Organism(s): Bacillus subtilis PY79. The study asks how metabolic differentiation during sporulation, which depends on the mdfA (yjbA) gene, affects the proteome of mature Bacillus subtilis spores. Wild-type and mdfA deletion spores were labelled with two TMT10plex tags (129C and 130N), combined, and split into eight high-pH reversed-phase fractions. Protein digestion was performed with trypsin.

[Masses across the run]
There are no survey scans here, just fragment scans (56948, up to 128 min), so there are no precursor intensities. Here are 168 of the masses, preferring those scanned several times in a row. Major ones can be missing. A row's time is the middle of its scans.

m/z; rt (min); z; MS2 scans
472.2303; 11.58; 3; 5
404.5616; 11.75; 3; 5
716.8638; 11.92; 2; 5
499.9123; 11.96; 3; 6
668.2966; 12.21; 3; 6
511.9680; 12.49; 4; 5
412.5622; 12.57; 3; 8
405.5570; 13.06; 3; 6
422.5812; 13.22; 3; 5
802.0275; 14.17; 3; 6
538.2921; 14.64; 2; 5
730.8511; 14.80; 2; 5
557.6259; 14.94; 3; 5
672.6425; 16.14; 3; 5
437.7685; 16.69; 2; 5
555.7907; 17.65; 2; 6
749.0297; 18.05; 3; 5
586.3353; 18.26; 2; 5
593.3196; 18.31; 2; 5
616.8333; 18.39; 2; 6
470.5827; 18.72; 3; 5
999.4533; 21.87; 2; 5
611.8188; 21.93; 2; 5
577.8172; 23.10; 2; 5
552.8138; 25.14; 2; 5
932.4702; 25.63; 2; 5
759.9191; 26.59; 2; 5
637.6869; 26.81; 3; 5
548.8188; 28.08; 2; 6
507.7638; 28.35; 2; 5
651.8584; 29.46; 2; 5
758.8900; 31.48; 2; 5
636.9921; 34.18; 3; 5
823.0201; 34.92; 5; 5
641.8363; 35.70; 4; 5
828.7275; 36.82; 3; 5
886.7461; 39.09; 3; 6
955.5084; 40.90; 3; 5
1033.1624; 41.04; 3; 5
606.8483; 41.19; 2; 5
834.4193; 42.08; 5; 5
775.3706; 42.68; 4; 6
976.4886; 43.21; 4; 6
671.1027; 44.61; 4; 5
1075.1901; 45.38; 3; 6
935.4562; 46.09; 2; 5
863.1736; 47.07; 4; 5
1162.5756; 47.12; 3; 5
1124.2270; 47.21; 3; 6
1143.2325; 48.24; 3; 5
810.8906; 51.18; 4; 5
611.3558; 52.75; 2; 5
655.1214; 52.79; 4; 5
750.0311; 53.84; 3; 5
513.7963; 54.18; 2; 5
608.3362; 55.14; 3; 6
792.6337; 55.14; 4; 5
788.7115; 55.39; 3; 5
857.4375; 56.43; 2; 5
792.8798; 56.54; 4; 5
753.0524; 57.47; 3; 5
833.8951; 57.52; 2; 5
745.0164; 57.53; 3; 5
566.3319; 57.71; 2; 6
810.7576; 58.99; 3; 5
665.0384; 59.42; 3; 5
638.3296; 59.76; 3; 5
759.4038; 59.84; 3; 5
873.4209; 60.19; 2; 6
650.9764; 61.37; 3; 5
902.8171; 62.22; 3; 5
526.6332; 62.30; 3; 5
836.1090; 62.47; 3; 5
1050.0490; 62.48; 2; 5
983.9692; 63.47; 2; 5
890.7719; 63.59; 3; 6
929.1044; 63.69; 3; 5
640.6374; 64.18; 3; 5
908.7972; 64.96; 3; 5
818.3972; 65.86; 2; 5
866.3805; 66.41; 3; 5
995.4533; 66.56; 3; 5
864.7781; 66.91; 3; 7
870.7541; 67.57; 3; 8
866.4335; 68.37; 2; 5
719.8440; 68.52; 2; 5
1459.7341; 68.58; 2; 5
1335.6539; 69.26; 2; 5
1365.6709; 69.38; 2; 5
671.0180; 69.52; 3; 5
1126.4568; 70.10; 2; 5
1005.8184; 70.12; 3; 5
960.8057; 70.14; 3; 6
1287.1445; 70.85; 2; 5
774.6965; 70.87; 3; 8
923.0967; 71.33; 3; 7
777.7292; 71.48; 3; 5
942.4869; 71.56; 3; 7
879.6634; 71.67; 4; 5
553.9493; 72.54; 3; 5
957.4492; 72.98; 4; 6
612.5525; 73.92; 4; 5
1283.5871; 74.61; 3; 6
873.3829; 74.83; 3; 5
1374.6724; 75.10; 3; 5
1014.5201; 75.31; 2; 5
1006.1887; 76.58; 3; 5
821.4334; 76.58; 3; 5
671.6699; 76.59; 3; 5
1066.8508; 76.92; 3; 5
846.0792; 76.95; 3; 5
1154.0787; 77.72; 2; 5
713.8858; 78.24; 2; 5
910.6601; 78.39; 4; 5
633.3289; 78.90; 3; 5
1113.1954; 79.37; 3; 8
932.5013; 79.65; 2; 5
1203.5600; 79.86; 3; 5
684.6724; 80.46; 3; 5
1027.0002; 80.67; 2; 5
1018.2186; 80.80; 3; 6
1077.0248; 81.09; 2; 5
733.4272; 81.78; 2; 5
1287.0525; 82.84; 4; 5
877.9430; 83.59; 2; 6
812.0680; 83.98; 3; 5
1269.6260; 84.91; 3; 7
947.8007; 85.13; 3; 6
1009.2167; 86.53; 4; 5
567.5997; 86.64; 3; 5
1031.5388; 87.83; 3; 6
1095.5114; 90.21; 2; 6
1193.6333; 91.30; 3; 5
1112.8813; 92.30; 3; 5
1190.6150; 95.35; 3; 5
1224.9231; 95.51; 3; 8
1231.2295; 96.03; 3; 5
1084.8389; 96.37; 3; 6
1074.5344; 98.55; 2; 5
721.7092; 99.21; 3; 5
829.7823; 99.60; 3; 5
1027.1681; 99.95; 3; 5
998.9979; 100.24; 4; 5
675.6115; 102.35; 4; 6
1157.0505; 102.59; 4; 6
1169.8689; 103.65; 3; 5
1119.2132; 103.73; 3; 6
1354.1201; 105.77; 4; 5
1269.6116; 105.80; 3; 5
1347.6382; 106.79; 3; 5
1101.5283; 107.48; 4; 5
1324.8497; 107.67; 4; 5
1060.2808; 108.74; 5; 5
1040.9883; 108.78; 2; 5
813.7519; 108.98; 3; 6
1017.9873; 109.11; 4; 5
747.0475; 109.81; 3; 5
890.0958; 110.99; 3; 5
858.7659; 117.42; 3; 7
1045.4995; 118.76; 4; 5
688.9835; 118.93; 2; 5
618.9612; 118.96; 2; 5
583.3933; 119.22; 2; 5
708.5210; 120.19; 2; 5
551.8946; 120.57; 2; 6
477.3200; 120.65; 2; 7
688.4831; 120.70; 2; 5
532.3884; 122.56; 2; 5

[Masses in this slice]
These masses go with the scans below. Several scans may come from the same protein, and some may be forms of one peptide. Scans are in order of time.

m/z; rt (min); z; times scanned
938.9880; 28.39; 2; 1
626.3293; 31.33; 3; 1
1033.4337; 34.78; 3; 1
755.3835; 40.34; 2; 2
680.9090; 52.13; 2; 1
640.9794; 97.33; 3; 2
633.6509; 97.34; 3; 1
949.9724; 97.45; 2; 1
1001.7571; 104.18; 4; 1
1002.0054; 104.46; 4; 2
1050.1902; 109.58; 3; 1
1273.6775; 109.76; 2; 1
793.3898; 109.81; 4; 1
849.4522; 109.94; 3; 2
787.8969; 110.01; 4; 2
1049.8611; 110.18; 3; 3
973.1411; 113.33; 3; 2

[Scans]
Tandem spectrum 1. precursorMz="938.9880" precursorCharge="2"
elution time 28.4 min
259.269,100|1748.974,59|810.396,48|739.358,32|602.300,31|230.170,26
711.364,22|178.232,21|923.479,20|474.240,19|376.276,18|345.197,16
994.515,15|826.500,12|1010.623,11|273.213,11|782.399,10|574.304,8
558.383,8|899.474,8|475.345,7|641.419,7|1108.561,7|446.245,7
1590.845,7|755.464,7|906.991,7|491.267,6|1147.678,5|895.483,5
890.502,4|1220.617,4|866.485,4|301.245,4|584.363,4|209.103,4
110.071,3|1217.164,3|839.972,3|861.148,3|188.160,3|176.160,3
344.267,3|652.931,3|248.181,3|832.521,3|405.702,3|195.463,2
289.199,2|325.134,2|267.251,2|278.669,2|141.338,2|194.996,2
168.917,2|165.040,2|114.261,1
Peptide: [+229.1629]-DEQHAIANM[+15.9949]M[+15.9949]VK[+229.1629]
Reliability: almost certain
Assignments:
mz,ion
810.396,b5
739.358,b4
602.300,b3
230.170,whole tag
711.364,a4
923.479,b6
474.240,b2
376.276,y1
345.197,b1
994.515,b7
782.399,a5
574.304,a3
558.383,y3-CH4SO
475.345,y2
1108.561,b8
446.245,a2
906.991,parent-CH4SO++
895.483,a6
890.502,y6-CH4SO
110.071,imm H

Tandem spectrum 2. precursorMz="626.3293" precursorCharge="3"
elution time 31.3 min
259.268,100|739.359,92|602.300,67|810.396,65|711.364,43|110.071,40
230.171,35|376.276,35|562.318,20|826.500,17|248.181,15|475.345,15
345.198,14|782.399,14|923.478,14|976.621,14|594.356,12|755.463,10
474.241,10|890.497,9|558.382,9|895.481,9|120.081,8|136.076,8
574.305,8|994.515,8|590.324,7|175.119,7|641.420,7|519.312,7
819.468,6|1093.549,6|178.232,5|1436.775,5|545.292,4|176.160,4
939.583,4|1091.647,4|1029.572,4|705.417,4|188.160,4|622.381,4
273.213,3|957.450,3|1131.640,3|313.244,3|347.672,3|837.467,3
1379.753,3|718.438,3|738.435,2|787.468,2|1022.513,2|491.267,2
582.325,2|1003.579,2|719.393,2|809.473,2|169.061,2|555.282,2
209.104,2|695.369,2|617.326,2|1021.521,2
The same neutral mass as scan 1, at another charge, but 3 min later. The peaks in common include that scan's b2, b3, b4, b5, b6, b7, y1 and y2.
Peptide: [+229.1629]-DEQHAIANM[+15.9949]M[+15.9949]VK[+229.1629]
Reliability: almost certain
Assignments:
mz,ion
739.359,b4
602.300,b3
810.396,b5
711.364,a4
110.071,imm H
230.171,whole tag
376.276,y1
475.345,y2
345.198,b1
782.399,a5
923.478,b6
474.241,b2
890.497,y6-CH4SO
558.382,y3-CH4SO
895.481,a6
574.305,a3
994.515,b7
705.417,y4-CH4SO
622.381,y3
1003.579,y7-CH4SO
209.104,internal HA

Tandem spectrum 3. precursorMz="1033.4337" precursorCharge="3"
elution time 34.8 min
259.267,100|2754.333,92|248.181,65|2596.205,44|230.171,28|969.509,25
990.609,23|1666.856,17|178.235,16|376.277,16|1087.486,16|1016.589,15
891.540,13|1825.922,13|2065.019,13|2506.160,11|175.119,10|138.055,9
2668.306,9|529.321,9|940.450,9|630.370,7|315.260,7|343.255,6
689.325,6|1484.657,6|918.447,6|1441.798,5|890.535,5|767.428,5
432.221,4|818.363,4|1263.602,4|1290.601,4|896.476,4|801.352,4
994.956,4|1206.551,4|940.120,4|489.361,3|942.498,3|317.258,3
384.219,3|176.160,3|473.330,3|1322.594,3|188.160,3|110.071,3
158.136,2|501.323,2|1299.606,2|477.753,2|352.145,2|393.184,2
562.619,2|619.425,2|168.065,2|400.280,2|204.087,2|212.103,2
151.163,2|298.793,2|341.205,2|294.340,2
Peptide: none found

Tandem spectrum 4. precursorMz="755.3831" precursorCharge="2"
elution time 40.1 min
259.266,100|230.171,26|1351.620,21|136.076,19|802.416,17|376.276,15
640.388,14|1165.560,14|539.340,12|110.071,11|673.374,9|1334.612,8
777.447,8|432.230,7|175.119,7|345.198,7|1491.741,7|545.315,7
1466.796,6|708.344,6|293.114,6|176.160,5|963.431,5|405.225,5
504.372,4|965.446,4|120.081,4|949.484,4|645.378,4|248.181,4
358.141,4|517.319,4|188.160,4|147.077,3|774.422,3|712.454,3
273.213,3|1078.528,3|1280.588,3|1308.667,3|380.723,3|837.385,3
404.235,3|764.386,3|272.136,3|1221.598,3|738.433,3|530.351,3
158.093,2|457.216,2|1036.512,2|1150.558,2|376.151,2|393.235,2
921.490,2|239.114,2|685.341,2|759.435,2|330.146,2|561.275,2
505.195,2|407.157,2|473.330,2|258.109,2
Peptide: [+229.1629]-DSLQEFSNANR
Reliability: highly likely
Assignments:
mz,ion
230.171,whole tag
802.416,b5
1165.560,y10
673.374,b4
432.230,b2
175.119,y1
345.198,b1
545.315,b3
708.344,y6
965.446,y8
120.081,imm F
949.484,b6
645.378,a4
517.319,a3
774.422,a5
1078.528,y9
837.385,y7
404.235,a2
272.136,y2-NH3
1221.598,b9
158.093,y1-NH3
457.216,y4-NH3
1036.512,b7
1150.558,b8
921.490,a6
561.275,y5

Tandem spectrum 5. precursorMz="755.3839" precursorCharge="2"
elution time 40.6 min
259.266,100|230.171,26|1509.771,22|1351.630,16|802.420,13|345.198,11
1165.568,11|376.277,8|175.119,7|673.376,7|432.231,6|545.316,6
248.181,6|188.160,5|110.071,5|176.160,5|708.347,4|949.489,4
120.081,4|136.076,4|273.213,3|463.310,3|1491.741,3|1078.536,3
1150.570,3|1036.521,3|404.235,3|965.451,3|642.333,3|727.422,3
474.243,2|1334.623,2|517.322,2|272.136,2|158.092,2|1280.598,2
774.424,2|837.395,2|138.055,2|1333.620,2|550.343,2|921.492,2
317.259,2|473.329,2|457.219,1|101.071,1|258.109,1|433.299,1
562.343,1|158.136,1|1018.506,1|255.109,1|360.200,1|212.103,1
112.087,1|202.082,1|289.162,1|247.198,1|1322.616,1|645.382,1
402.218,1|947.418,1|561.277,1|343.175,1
The same precursor as scan 4. Recurring here: that scan's b8, y1, y5, y6, y7, y8, y9 and y10.
Peptide: [+229.1629]-DSLQEFSNANR
Reliability: highly likely
Assignments:
mz,ion
230.171,whole tag
802.420,b5
345.198,b1
1165.568,y10
175.119,y1
673.376,b4
432.231,b2
545.316,b3
708.347,y6
949.489,b6
120.081,imm F
1078.536,y9
1150.570,b8
1036.521,b7
404.235,a2
965.451,y8
474.243,y4
517.322,a3
272.136,y2-NH3
158.092,y1-NH3
774.424,a5
837.395,y7
921.492,a6
457.219,y4-NH3
101.071,imm Q
1018.506,b7-H2O
360.200,y3
112.087,imm R-NH3
289.162,y2
645.382,a4
561.277,y5
343.175,y3-NH3

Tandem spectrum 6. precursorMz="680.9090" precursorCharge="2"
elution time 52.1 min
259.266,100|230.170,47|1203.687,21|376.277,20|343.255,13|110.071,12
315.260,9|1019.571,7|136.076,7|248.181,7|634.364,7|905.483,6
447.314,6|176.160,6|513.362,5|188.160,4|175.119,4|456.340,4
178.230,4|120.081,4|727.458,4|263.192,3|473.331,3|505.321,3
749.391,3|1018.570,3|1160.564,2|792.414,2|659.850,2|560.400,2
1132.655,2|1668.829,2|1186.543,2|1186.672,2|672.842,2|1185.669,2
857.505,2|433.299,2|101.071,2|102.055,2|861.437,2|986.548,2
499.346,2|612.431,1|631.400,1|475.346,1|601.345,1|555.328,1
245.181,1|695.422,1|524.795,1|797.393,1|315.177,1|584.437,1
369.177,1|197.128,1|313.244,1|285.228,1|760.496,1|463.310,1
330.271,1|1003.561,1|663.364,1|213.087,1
Peptide: [+229.1629]-IIGVDEEK[+229.1629]
Reliability: almost certain
Assignments:
mz,ion
230.170,whole tag
376.277,y1
343.255,b1
315.260,a1
634.364,y3
905.483,y6
513.362,b3
456.340,b2
727.458,b5
505.321,y2
749.391,y4
1018.570,y7
102.055,imm E
612.431,b4
584.437,a4

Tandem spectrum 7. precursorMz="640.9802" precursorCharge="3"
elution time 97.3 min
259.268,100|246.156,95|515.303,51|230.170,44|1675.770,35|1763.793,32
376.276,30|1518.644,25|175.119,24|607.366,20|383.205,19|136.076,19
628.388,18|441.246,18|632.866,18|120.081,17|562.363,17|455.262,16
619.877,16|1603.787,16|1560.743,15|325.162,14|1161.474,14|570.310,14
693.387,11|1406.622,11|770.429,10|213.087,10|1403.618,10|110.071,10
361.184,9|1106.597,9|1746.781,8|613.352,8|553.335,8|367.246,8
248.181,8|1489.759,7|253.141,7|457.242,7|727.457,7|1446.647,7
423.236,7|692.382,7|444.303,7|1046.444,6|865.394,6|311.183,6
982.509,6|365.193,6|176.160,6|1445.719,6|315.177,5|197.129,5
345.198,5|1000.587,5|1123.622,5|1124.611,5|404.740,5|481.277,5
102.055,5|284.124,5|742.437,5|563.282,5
Peptide: [+229.1629]-IGDLVQYFEEDDAR plus a sodium ion in place of a proton (+21.982 Da), site not determined
Reliability: highly likely
Assignments:
mz,ion
246.156,y2
515.303,b3
230.170,whole tag
1675.770,b12
175.119,y1
136.076,imm Y
628.388,b4
120.081,imm F
1560.743,b11
1406.622,y11
361.184,y3
727.457,b5
1445.719,b10
102.055,imm E

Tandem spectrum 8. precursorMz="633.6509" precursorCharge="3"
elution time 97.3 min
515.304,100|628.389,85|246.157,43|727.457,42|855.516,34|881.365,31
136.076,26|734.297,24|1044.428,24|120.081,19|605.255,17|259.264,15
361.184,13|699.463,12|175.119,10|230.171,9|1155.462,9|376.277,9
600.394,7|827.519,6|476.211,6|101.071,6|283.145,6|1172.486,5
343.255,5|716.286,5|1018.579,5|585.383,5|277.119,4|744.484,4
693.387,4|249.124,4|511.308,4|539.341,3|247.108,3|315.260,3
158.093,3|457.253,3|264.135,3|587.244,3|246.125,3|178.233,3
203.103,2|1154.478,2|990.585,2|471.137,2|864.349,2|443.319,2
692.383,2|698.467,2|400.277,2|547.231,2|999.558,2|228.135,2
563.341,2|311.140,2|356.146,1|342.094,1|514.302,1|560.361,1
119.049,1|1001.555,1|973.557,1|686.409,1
Against scan 7, the neutral mass is about 21.99 Da lighter. Recurring here: scan 7's b3, b4, b5, y1, y2 and y3.
Peptide: [+229.1629]-IGDLVQYFEEDDAR
Reliability: almost certain
Assignments:
mz,ion
515.304,b3
628.389,b4
246.157,y2
727.457,b5
855.516,b6
881.365,y7
136.076,imm Y
734.297,y6
1044.428,y8
120.081,imm F
605.255,y5
361.184,y3
699.463,a5
175.119,y1
230.171,whole tag
1155.462,y9-NH3
600.394,a4
827.519,a6
476.211,y4
101.071,imm Q
283.145,internal YF-CO
1172.486,y9
343.255,b1
716.286,y6-H2O
1018.579,b7
277.119,internal FE
249.124,internal FE-CO
315.260,a1
158.093,y1-NH3
587.244,y5-H2O
1154.478,y9-H2O
990.585,a7
400.277,b2
228.135,internal VQ
311.140,internal YF
1001.555,b7-NH3

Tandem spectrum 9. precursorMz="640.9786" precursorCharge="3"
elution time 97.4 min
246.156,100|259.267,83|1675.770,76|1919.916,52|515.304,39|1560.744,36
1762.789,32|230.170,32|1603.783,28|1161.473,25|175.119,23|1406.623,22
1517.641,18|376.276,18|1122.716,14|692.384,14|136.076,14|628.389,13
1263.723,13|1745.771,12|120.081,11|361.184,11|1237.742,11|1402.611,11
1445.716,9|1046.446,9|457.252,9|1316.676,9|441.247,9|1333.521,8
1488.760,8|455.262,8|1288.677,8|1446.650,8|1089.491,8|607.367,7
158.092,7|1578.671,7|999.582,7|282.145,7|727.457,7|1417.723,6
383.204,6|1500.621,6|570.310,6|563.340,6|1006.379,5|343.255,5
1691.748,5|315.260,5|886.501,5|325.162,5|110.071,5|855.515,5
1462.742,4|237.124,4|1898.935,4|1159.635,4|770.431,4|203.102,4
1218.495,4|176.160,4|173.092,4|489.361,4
The same precursor as scan 7 and at about the same time. The peaks in common include that scan's b5, b10, b11, b12, y1, y2, y3 and y11.
Peptide: [+229.1629]-IGDLVQYFEEDDAR with a sodium ion in place of a proton (+21.982 Da); the site is not settled
Reliability: highly likely
Assignments:
mz,ion
246.156,y2
1675.770,b12
515.304,b3
1560.744,b11
230.170,whole tag
175.119,y1
1406.623,y11
136.076,imm Y
628.389,b4
120.081,imm F
361.184,y3
1445.716,b10
1316.676,b9
1288.677,a9
158.092,y1-NH3
1578.671,y13
727.457,b5
1417.723,a10
343.255,b1
315.260,a1
855.515,b6

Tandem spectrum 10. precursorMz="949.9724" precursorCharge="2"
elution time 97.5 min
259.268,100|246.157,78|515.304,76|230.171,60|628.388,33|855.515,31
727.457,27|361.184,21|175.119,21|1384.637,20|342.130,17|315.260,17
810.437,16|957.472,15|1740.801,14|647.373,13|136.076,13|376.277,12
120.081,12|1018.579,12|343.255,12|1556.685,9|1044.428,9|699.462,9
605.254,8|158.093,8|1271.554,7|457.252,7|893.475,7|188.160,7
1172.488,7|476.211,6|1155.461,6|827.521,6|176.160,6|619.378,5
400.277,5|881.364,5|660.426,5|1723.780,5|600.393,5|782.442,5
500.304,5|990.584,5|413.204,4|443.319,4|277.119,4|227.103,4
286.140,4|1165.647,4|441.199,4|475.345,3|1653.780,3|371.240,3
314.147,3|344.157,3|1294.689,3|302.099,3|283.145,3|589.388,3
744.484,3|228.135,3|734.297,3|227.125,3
Same neutral mass as scan 8, at another charge and at about the same time. Shared peaks include that scan's y2, y3, y4, y5, y6, y7, y8 and y9.
Peptide: [+229.1629]-IGDLVQYFEEDDAR
Reliability: almost certain
Assignments:
mz,ion
246.157,y2
515.304,b3
230.171,whole tag
628.388,b4
855.515,b6
727.457,b5
361.184,y3
175.119,y1
1384.637,y11
315.260,a1
136.076,imm Y
120.081,imm F
1018.579,b7
343.255,b1
1556.685,y13
1044.428,y8
699.462,a5
605.254,y5
158.093,y1-NH3
1271.554,y10
1172.488,y9
476.211,y4
1155.461,y9-NH3
827.521,a6
400.277,b2
881.364,y7
600.393,a4
990.584,a7
277.119,internal FE
286.140,internal GDL
1165.647,b8
1653.780,b12
344.157,y3-NH3
1294.689,b9
302.099,internal DDA
228.135,internal VQ
734.297,y6

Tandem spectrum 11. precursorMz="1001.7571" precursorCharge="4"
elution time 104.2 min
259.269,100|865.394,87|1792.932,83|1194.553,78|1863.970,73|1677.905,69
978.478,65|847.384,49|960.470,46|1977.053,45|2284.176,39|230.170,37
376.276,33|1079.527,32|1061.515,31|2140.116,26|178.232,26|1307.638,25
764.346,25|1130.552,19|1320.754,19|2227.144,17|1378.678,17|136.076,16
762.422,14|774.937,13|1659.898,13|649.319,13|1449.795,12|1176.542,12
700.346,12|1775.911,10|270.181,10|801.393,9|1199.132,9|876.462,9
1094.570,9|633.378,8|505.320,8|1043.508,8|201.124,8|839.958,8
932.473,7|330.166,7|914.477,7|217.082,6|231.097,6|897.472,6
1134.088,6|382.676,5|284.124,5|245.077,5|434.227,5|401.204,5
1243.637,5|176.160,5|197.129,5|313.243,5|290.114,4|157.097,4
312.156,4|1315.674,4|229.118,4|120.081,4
Peptide: [+229.1629]-GM[+15.9949]SQDTITDLATEIGSYLANEVESK[+229.1629]NEQEK[+229.1629]
Reliability: highly likely
Assignments:
mz,ion
865.394,b6
1194.553,b9
1677.905,y10
978.478,b7
847.384,b6-H2O
960.470,b7-H2O
230.170,whole tag
376.276,y1
1079.527,b8
1061.515,b8-H2O
1307.638,b10
764.346,b5
1130.552,b9-CH4SO
1320.754,y7
1378.678,b11
136.076,imm Y
762.422,y4
774.937,y9++
1659.898,y10-H2O
649.319,b4
1449.795,y8
1176.542,b9-H2O
700.346,b5-CH4SO
801.393,b6-CH4SO
876.462,y5
633.378,y3
505.320,y2
201.124,internal DL-CO
330.166,internal DTI
914.477,b7-CH4SO
217.082,internal DT
231.097,internal TE
434.227,b2
401.204,internal TDLA
1243.637,b10-CH4SO
312.156,internal DTI-H2O
229.118,internal DL

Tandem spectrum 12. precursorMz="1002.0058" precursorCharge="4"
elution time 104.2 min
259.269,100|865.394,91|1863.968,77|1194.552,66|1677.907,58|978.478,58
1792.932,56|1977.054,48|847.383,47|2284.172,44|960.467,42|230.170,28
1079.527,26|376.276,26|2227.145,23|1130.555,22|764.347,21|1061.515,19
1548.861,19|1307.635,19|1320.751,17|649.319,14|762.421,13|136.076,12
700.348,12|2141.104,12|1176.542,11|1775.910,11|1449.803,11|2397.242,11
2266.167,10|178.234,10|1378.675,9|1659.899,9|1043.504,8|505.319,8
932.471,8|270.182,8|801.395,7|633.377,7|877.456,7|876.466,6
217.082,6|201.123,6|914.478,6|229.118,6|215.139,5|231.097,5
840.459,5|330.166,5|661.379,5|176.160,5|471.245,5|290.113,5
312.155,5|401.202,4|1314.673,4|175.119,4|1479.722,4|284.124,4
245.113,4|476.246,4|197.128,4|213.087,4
Relative to scan 11, this peptide measures about 0.99 Da heavier. Shared peaks include scan 11's y1, y2, y3, y4, y5, y7, y8 and y10.
Peptide: [+229.1629]-GM[+15.9949]SQDTITDLATEIGSYLAN[+0.9840]EVESK[+229.1629]NEQEK[+229.1629]
Reliability: highly likely
Assignments:
mz,ion
865.394,b6
1863.968,y12
1194.552,b9
1677.907,y10
978.478,b7
1792.932,y11
1977.054,y13
847.383,b6-H2O
2284.172,y16
960.467,b7-H2O
230.170,whole tag
1079.527,b8
376.276,y1
2227.145,y15
1130.555,b9-CH4SO
764.347,b5
1061.515,b8-H2O
1548.861,y9
1307.635,b10
1320.751,y7
649.319,b4
762.421,y4
136.076,imm Y
700.348,b5-CH4SO
1176.542,b9-H2O
1775.910,y11-NH3
1449.803,y8
2397.242,y17
2266.167,y16-H2O
1378.675,b11
1659.899,y10-H2O
505.319,y2
801.395,b6-CH4SO
633.377,y3
876.466,y5
217.082,internal DT
201.123,internal DL-CO
914.478,b7-CH4SO
229.118,internal DL
215.139,internal TI
231.097,internal TE
330.166,internal DTI
312.155,internal DTI-H2O
401.202,internal TDLA
1314.673,b11-CH4SO
1479.722,b12
197.128,internal TI-H2O
213.087,internal TE-H2O

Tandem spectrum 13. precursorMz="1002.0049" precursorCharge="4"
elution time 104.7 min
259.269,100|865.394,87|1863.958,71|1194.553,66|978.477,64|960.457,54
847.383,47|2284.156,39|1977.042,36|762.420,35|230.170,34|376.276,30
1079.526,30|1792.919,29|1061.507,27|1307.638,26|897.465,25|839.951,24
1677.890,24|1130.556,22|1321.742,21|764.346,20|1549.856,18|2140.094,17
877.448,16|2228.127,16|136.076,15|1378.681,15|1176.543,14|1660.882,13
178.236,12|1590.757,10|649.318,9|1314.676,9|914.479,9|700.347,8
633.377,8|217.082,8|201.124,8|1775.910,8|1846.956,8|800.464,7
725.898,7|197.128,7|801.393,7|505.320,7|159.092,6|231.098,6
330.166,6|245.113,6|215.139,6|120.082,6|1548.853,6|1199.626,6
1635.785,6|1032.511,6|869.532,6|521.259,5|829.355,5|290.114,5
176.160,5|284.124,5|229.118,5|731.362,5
The same precursor as scan 12 and at about the same time. A modification may sit on another residue here, which would move the fragments between the two sites. Recurring here: that scan's b11, y1, y2, y3, y4, y12, y13 and y16.
Peptide: [+229.1629]-GM[+15.9949]SQDTITDLATEIGSYLANEVESK[+229.1629]N[+0.9840]EQEK[+229.1629]
Reliability: almost certain
Assignments:
mz,ion
865.394,b6
1863.958,y12
1194.553,b9
978.477,b7
847.383,b6-H2O
2284.156,y16
1977.042,y13
762.420,y4
230.170,whole tag
376.276,y1
1079.526,b8
1061.507,b8-H2O
1307.638,b10
839.951,y10++
1130.556,b9-CH4SO
1321.742,y7
764.346,b5
1549.856,y9
877.448,y5
136.076,imm Y
1378.681,b11
1176.543,b9-H2O
1660.882,y10-H2O
1590.757,b13-H2O
649.318,b4
1314.676,b11-CH4SO
914.479,b7-CH4SO
700.347,b5-CH4SO
633.377,y3
217.082,internal DT
201.124,internal DL-CO
1775.910,y11-NH3
1846.956,y12-NH3
725.898,y8++
197.128,internal TI-H2O
801.393,b6-CH4SO
505.320,y2
231.098,internal TE
330.166,internal DTI
215.139,internal TI
521.259,b3
229.118,internal DL

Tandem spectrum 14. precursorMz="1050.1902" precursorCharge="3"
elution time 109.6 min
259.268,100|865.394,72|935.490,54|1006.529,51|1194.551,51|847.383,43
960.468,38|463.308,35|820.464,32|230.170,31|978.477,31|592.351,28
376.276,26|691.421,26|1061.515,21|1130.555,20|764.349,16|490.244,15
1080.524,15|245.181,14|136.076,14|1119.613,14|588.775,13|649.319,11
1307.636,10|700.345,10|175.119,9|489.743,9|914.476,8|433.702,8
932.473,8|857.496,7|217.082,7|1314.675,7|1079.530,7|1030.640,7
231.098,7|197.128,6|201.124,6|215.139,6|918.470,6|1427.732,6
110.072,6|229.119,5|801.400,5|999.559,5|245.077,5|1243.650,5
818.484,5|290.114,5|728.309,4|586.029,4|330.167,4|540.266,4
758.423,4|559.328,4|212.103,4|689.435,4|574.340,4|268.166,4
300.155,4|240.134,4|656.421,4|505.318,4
Peptide: [+229.1629]-GM[+15.9949]SQDTITDLATEIGSYLAN[+0.9840]EVESK[+229.1629] as its M+1 isotope
Reliability: more likely than not
Assignments:
mz,ion
865.394,b6
935.490,y6
1006.529,y7
1194.551,b9
847.383,b6-H2O
960.468,b7-H2O
463.308,y2
820.464,y5
230.170,whole tag
978.477,b7
592.351,y3
376.276,y1
691.421,y4
1061.515,b8-H2O
1130.555,b9-CH4SO
764.349,b5
136.076,imm Y
1119.613,y8
649.319,b4
1307.636,b10
700.345,b5-CH4SO
914.476,b7-CH4SO
217.082,internal DT
1314.675,b11-CH4SO
1079.530,b8
231.098,internal TE
197.128,internal TI-H2O
201.124,internal DL-CO
215.139,internal TI
918.470,y6-NH3
229.119,internal DL
801.400,b6-CH4SO
245.077,internal N[+0.9840]E
330.167,internal DTI
574.340,y3-H2O
300.155,internal DLA

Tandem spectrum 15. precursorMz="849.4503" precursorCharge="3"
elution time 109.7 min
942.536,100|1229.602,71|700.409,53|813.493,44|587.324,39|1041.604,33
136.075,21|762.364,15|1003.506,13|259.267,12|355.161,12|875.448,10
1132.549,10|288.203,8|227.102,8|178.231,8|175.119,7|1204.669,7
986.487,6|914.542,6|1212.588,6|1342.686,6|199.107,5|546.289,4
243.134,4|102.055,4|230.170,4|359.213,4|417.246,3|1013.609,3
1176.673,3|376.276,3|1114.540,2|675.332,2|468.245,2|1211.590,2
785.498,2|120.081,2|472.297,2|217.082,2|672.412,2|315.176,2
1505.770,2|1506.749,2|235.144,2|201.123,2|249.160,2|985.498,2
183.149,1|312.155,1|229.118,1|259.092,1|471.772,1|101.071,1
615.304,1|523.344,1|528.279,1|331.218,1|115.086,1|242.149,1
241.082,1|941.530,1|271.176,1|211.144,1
Peptide: [+229.1629]-ELDILEVYLPEQLSEEELR
Reliability: almost certain
Assignments:
mz,ion
942.536,b6
1229.602,y10
700.409,b4
813.493,b5
587.324,b3
1041.604,b7
136.075,imm Y
762.364,y6
1003.506,y8
355.161,internal PEQ
875.448,y7
1132.549,y9
288.203,y2
227.102,internal PE
175.119,y1
1204.669,b8
986.487,y8-NH3
914.542,a6
1342.686,y11
199.107,internal PE-CO
546.289,y4
243.134,internal LE
102.055,imm E
230.170,whole tag
359.213,b1
417.246,y3
1013.609,a7
1176.673,a8
1114.540,y9-H2O
675.332,y5
468.245,internal LPEQ
1211.590,y10-H2O
785.498,a5
472.297,b2
217.082,internal SE
672.412,a4
201.123,internal LS
985.498,y8-H2O
183.149,internal LP-CO
229.118,internal LD
259.092,internal EE
101.071,imm Q
615.304,y10++
528.279,y4-H2O
331.218,a1
242.149,internal QL
241.082,internal EE-H2O
271.176,y2-NH3
211.144,internal LP

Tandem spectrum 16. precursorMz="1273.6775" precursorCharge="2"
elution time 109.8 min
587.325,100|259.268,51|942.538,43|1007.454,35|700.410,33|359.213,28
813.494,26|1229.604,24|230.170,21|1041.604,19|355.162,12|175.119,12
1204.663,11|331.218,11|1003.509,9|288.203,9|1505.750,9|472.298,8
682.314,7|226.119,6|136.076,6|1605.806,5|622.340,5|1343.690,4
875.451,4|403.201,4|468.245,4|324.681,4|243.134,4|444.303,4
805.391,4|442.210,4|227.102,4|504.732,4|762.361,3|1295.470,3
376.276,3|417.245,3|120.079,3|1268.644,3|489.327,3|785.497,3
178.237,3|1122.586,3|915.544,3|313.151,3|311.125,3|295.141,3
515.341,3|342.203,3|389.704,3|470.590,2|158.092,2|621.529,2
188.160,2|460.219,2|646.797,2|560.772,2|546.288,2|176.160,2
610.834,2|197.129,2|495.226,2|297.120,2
The same neutral mass as scan 15, in a different charge state and at about the same time. Shared peaks include that scan's y1, y2, y3, y4, y6, y7, y8 and y10.
Peptide: [+229.1629]-ELDILEVYLPEQLSEEELR
Reliability: almost certain
Assignments:
mz,ion
587.325,b3
942.538,b6
700.410,b4
359.213,b1
813.494,b5
1229.604,y10
230.170,whole tag
1041.604,b7
355.162,internal PEQ
175.119,y1
1204.663,b8
331.218,a1
1003.509,y8
288.203,y2
1505.750,y12
472.298,b2
136.076,imm Y
875.451,y7
468.245,internal LPEQ
243.134,internal LE
444.303,a2
227.102,internal PE
762.361,y6
417.245,y3
785.497,a5
342.203,internal LDI
158.092,y1-NH3
546.288,y4

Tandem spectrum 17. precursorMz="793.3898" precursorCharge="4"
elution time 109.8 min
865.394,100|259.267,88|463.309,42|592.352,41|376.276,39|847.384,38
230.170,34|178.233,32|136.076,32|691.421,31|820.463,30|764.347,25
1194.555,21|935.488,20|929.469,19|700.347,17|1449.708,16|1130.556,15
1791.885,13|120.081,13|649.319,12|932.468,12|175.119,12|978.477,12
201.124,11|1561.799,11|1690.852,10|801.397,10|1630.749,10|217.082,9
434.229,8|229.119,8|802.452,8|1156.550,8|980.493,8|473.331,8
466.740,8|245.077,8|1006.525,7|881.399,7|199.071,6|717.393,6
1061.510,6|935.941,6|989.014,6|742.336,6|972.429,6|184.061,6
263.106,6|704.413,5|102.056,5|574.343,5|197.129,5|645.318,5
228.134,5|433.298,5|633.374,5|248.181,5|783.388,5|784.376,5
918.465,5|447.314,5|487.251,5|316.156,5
Relative to scan 11, the neutral mass is about 833.47 Da lighter. Shared peaks include that scan's b2, b4, b5, b6, b7, b9 and y1.
Peptide: [+229.1629]-GM[+15.9949]SQDTITDLATEIGSYLANEVESK[+229.1629] and an aluminium ion in place of three protons (+23.958 Da), position not fixed by the fragments
Reliability: highly likely
Assignments:
mz,ion
865.394,b6
463.309,y2
592.352,y3
376.276,y1
847.384,b6-H2O
230.170,whole tag
136.076,imm Y
691.421,y4
764.347,b5
1194.555,b9
700.347,b5-CH4SO
1449.708,y11
1130.556,b9-CH4SO
649.319,b4
932.468,y15++
978.477,b7
201.124,internal DL-CO
801.397,b6-CH4SO
217.082,internal DT
434.229,b2
229.119,internal DL
980.493,y16-NH3++
199.071,internal DT-H2O
1061.510,b8-H2O
102.056,imm E
574.343,y3-H2O

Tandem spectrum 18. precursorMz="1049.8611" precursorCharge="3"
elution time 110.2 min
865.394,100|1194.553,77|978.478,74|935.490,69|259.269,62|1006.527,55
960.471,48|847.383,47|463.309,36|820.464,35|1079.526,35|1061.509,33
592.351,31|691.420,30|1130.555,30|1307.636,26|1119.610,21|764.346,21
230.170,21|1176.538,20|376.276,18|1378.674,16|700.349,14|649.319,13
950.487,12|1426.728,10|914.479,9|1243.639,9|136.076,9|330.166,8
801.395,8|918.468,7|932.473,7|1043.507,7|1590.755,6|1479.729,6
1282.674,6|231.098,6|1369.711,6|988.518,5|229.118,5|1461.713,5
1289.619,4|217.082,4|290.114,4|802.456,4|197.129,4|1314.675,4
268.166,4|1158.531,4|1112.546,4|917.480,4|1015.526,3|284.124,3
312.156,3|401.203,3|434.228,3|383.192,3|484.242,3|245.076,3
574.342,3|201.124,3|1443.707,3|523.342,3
Against scan 13, the neutral mass is about 857.43 Da lighter. Shared peaks include that scan's b5, b6, b7, b8, b9, b10, b11 and y1. Shifted by that mass: that scan's y12 to 1006.527 (y7 here), y13 to 1119.610 (y8 here), y16 to 1426.728 (y11 here).
Peptide: [+229.1629]-GM[+15.9949]SQDTITDLATEIGSYLAN[+0.9840]EVESK[+229.1629]
Reliability: almost certain
Assignments:
mz,ion
865.394,b6
1194.553,b9
978.478,b7
935.490,y6
1006.527,y7
960.471,b7-H2O
847.383,b6-H2O
463.309,y2
820.464,y5
1079.526,b8
1061.509,b8-H2O
592.351,y3
691.420,y4
1130.555,b9-CH4SO
1307.636,b10
1119.610,y8
764.346,b5
230.170,whole tag
1176.538,b9-H2O
376.276,y1
1378.674,b11
700.349,b5-CH4SO
649.319,b4
950.487,a7
1426.728,y11
914.479,b7-CH4SO
1243.639,b10-CH4SO
136.076,imm Y
330.166,internal DTI
801.395,b6-CH4SO
918.468,y6-NH3
1590.755,b13-H2O
1479.729,b12
1282.674,y9
231.098,internal TE
1369.711,y10
988.518,y7-H2O
229.118,internal DL
1461.713,b12-H2O
1289.619,b10-H2O
217.082,internal DT
802.456,y5-H2O
1314.675,b11-CH4SO
917.480,y6-H2O
1015.526,b8-CH4SO
312.156,internal DTI-H2O
401.203,internal TDLA
434.228,b2
245.076,internal N[+0.9840]E
574.342,y3-H2O
201.124,internal DL-CO

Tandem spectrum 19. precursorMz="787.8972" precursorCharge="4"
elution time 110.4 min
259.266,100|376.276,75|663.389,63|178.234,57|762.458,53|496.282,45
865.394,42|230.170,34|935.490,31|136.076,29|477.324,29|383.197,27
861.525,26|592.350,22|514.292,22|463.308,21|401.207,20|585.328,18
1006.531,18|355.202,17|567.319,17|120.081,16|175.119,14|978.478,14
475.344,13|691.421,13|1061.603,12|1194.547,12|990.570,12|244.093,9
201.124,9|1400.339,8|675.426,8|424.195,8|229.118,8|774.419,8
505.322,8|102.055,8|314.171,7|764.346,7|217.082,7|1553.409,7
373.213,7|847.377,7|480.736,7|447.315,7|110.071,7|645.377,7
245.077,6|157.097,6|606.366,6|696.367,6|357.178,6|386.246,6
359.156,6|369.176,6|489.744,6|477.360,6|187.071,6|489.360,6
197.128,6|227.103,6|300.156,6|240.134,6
Peptide: [+229.1629]-GM[+15.9949]SQDTITDLATEIGSYLAN[+0.9840]EVESK[+229.1629] as its M+1 isotope
Reliability: highly likely
Assignments:
mz,ion
376.276,y1
865.394,b6
230.170,whole tag
935.490,y6
136.076,imm Y
592.350,y3
463.308,y2
1006.531,y7
978.478,b7
691.421,y4
1194.547,b9
102.055,imm E
764.346,b5
847.377,b6-H2O
300.156,internal DLA

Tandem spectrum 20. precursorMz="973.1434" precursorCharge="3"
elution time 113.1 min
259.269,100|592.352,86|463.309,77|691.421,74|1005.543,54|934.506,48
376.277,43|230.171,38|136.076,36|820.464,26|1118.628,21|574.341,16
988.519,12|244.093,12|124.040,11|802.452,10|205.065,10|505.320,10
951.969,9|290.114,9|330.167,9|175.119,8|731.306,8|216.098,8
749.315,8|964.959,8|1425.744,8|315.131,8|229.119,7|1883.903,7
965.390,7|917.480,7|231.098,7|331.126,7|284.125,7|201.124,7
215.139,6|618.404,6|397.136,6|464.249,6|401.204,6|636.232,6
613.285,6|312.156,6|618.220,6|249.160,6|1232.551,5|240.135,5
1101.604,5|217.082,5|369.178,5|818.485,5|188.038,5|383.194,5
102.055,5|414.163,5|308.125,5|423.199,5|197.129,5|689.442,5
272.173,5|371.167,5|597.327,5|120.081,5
Compared with scan 18, this peptide measures about 230.15 Da lighter. Shared peaks include that scan's y1, y2, y3, y4 and y5.
Peptide: GM[+15.9949]SQDTITDLATEIGSYLANEVESK[+229.1629]
Reliability: almost certain
Assignments:
mz,ion
592.352,y3
463.309,y2
691.421,y4
1005.543,y7
934.506,y6
376.277,y1
230.171,whole tag
136.076,imm Y
820.464,y5
1118.628,y8
574.341,y3-H2O
988.519,y7-NH3
244.093,internal QD
802.452,y5-H2O
205.065,b2
290.114,internal GSY-H2O
330.167,internal DTI
731.306,b7-H2O
216.098,internal SQ
749.315,b7
1425.744,y11
315.131,internal ANE
229.119,internal DL
965.390,b9
917.480,y6-NH3
231.098,internal TE
331.126,internal SQD
201.124,internal DL-CO
215.139,internal TI
401.204,internal TDLA
636.232,b6
312.156,internal DTI-H2O
618.220,b6-H2O
1232.551,b12-H2O
1101.604,y8-NH3
217.082,internal DT
102.055,imm E
308.125,internal GSY
197.129,internal TI-H2O

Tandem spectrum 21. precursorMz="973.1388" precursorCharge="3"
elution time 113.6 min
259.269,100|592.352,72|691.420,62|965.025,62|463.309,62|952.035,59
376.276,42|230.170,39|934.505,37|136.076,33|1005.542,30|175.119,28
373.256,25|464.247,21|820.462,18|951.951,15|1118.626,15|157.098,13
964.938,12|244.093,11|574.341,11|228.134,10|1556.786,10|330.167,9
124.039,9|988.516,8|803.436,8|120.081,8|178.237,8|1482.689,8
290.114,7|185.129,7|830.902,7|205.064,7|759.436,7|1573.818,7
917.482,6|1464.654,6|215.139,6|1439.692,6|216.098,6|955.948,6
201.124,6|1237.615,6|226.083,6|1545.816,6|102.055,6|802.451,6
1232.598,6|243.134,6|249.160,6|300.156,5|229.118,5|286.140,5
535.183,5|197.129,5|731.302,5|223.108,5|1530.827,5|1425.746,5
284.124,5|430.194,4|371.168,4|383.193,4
Same precursor as scan 20. The peaks in common include scan 20's y2, y3, y4, y5, y6, y7, y8 and y11.
Peptide: GM[+15.9949]SQDTITDLATEIGSYLANEVESK[+229.1629]
Reliability: highly likely
Assignments:
mz,ion
592.352,y3
691.420,y4
463.309,y2
376.276,y1
230.170,whole tag
934.505,y6
136.076,imm Y
1005.542,y7
820.462,y5
1118.626,y8
244.093,internal QD
574.341,y3-H2O
330.167,internal DTI
988.516,y7-NH3
803.436,y5-NH3
185.129,internal LA
205.064,b2
917.482,y6-NH3
215.139,internal TI
216.098,internal SQ
201.124,internal DL-CO
102.055,imm E
802.451,y5-H2O
243.134,internal EI
300.156,internal DLA
229.118,internal DL
535.183,b5
197.129,internal TI-H2O
731.302,b7-H2O
1425.746,y11

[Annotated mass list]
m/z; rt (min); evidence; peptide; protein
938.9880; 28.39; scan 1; [+229.1629]-DEQHAIANM[+15.9949]M[+15.9949]VK[+229.1629]; ymfJ
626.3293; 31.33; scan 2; [+229.1629]-DEQHAIANM[+15.9949]M[+15.9949]VK[+229.1629]; ymfJ
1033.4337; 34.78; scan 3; unlabelled; -
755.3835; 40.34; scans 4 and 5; [+229.1629]-DSLQEFSNANR; yqeY
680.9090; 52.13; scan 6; [+229.1629]-IIGVDEEK[+229.1629]; mntR
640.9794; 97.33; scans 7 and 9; [+229.1629]-IGDLVQYFEEDDAR, carrying a sodium ion in place of a proton (+21.982 Da) at an undetermined site; mntR
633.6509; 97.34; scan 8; [+229.1629]-IGDLVQYFEEDDAR; mntR
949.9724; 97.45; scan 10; [+229.1629]-IGDLVQYFEEDDAR; mntR
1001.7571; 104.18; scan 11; [+229.1629]-GM[+15.9949]SQDTITDLATEIGSYLANEVESK[+229.1629]NEQEK[+229.1629]; ymfJ
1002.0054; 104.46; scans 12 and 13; [+229.1629]-GM[+15.9949]SQDTITDLATEIGSYLANEVESK[+229.1629]N[+0.9840]EQEK[+229.1629]; ymfJ
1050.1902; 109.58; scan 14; [+229.1629]-GM[+15.9949]SQDTITDLATEIGSYLAN[+0.9840]EVESK[+229.1629] as its M+1 isotope (uncertain); ymfJ, if the peptide is right
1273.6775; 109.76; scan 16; [+229.1629]-ELDILEVYLPEQLSEEELR; yqeY
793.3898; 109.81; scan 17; [+229.1629]-GM[+15.9949]SQDTITDLATEIGSYLANEVESK[+229.1629] with an aluminium ion in place of three protons (+23.958 Da); the site is not settled; ymfJ
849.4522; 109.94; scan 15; [+229.1629]-ELDILEVYLPEQLSEEELR; yqeY
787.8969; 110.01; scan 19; [+229.1629]-GM[+15.9949]SQDTITDLATEIGSYLAN[+0.9840]EVESK[+229.1629] as its M+1 isotope; ymfJ
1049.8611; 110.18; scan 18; [+229.1629]-GM[+15.9949]SQDTITDLATEIGSYLAN[+0.9840]EVESK[+229.1629]; ymfJ
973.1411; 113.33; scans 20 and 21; GM[+15.9949]SQDTITDLATEIGSYLANEVESK[+229.1629]; ymfJ

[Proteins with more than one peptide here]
- Scans 1, 2, 11, 12, 13, 17, 18, 19, 20 and 21: 3 peptides of Uncharacterized protein YmfJ (ymfJ, O31768). These scans cover residues 25-54 and 66-77 of its 85 residues. Scan 14 may belong here too.
- Scans 4, 5, 15 and 16: 2 peptides of Uncharacterized protein YqeY (yqeY, P54464). These scans cover residues 63-73 and 83-101 of its 148 residues.
- Scans 6, 7, 8, 9 and 10: 2 peptides of HTH-type transcriptional regulator MntR (mntR, P54512). These scans cover residues 86-93 and 113-126 of its 142 residues.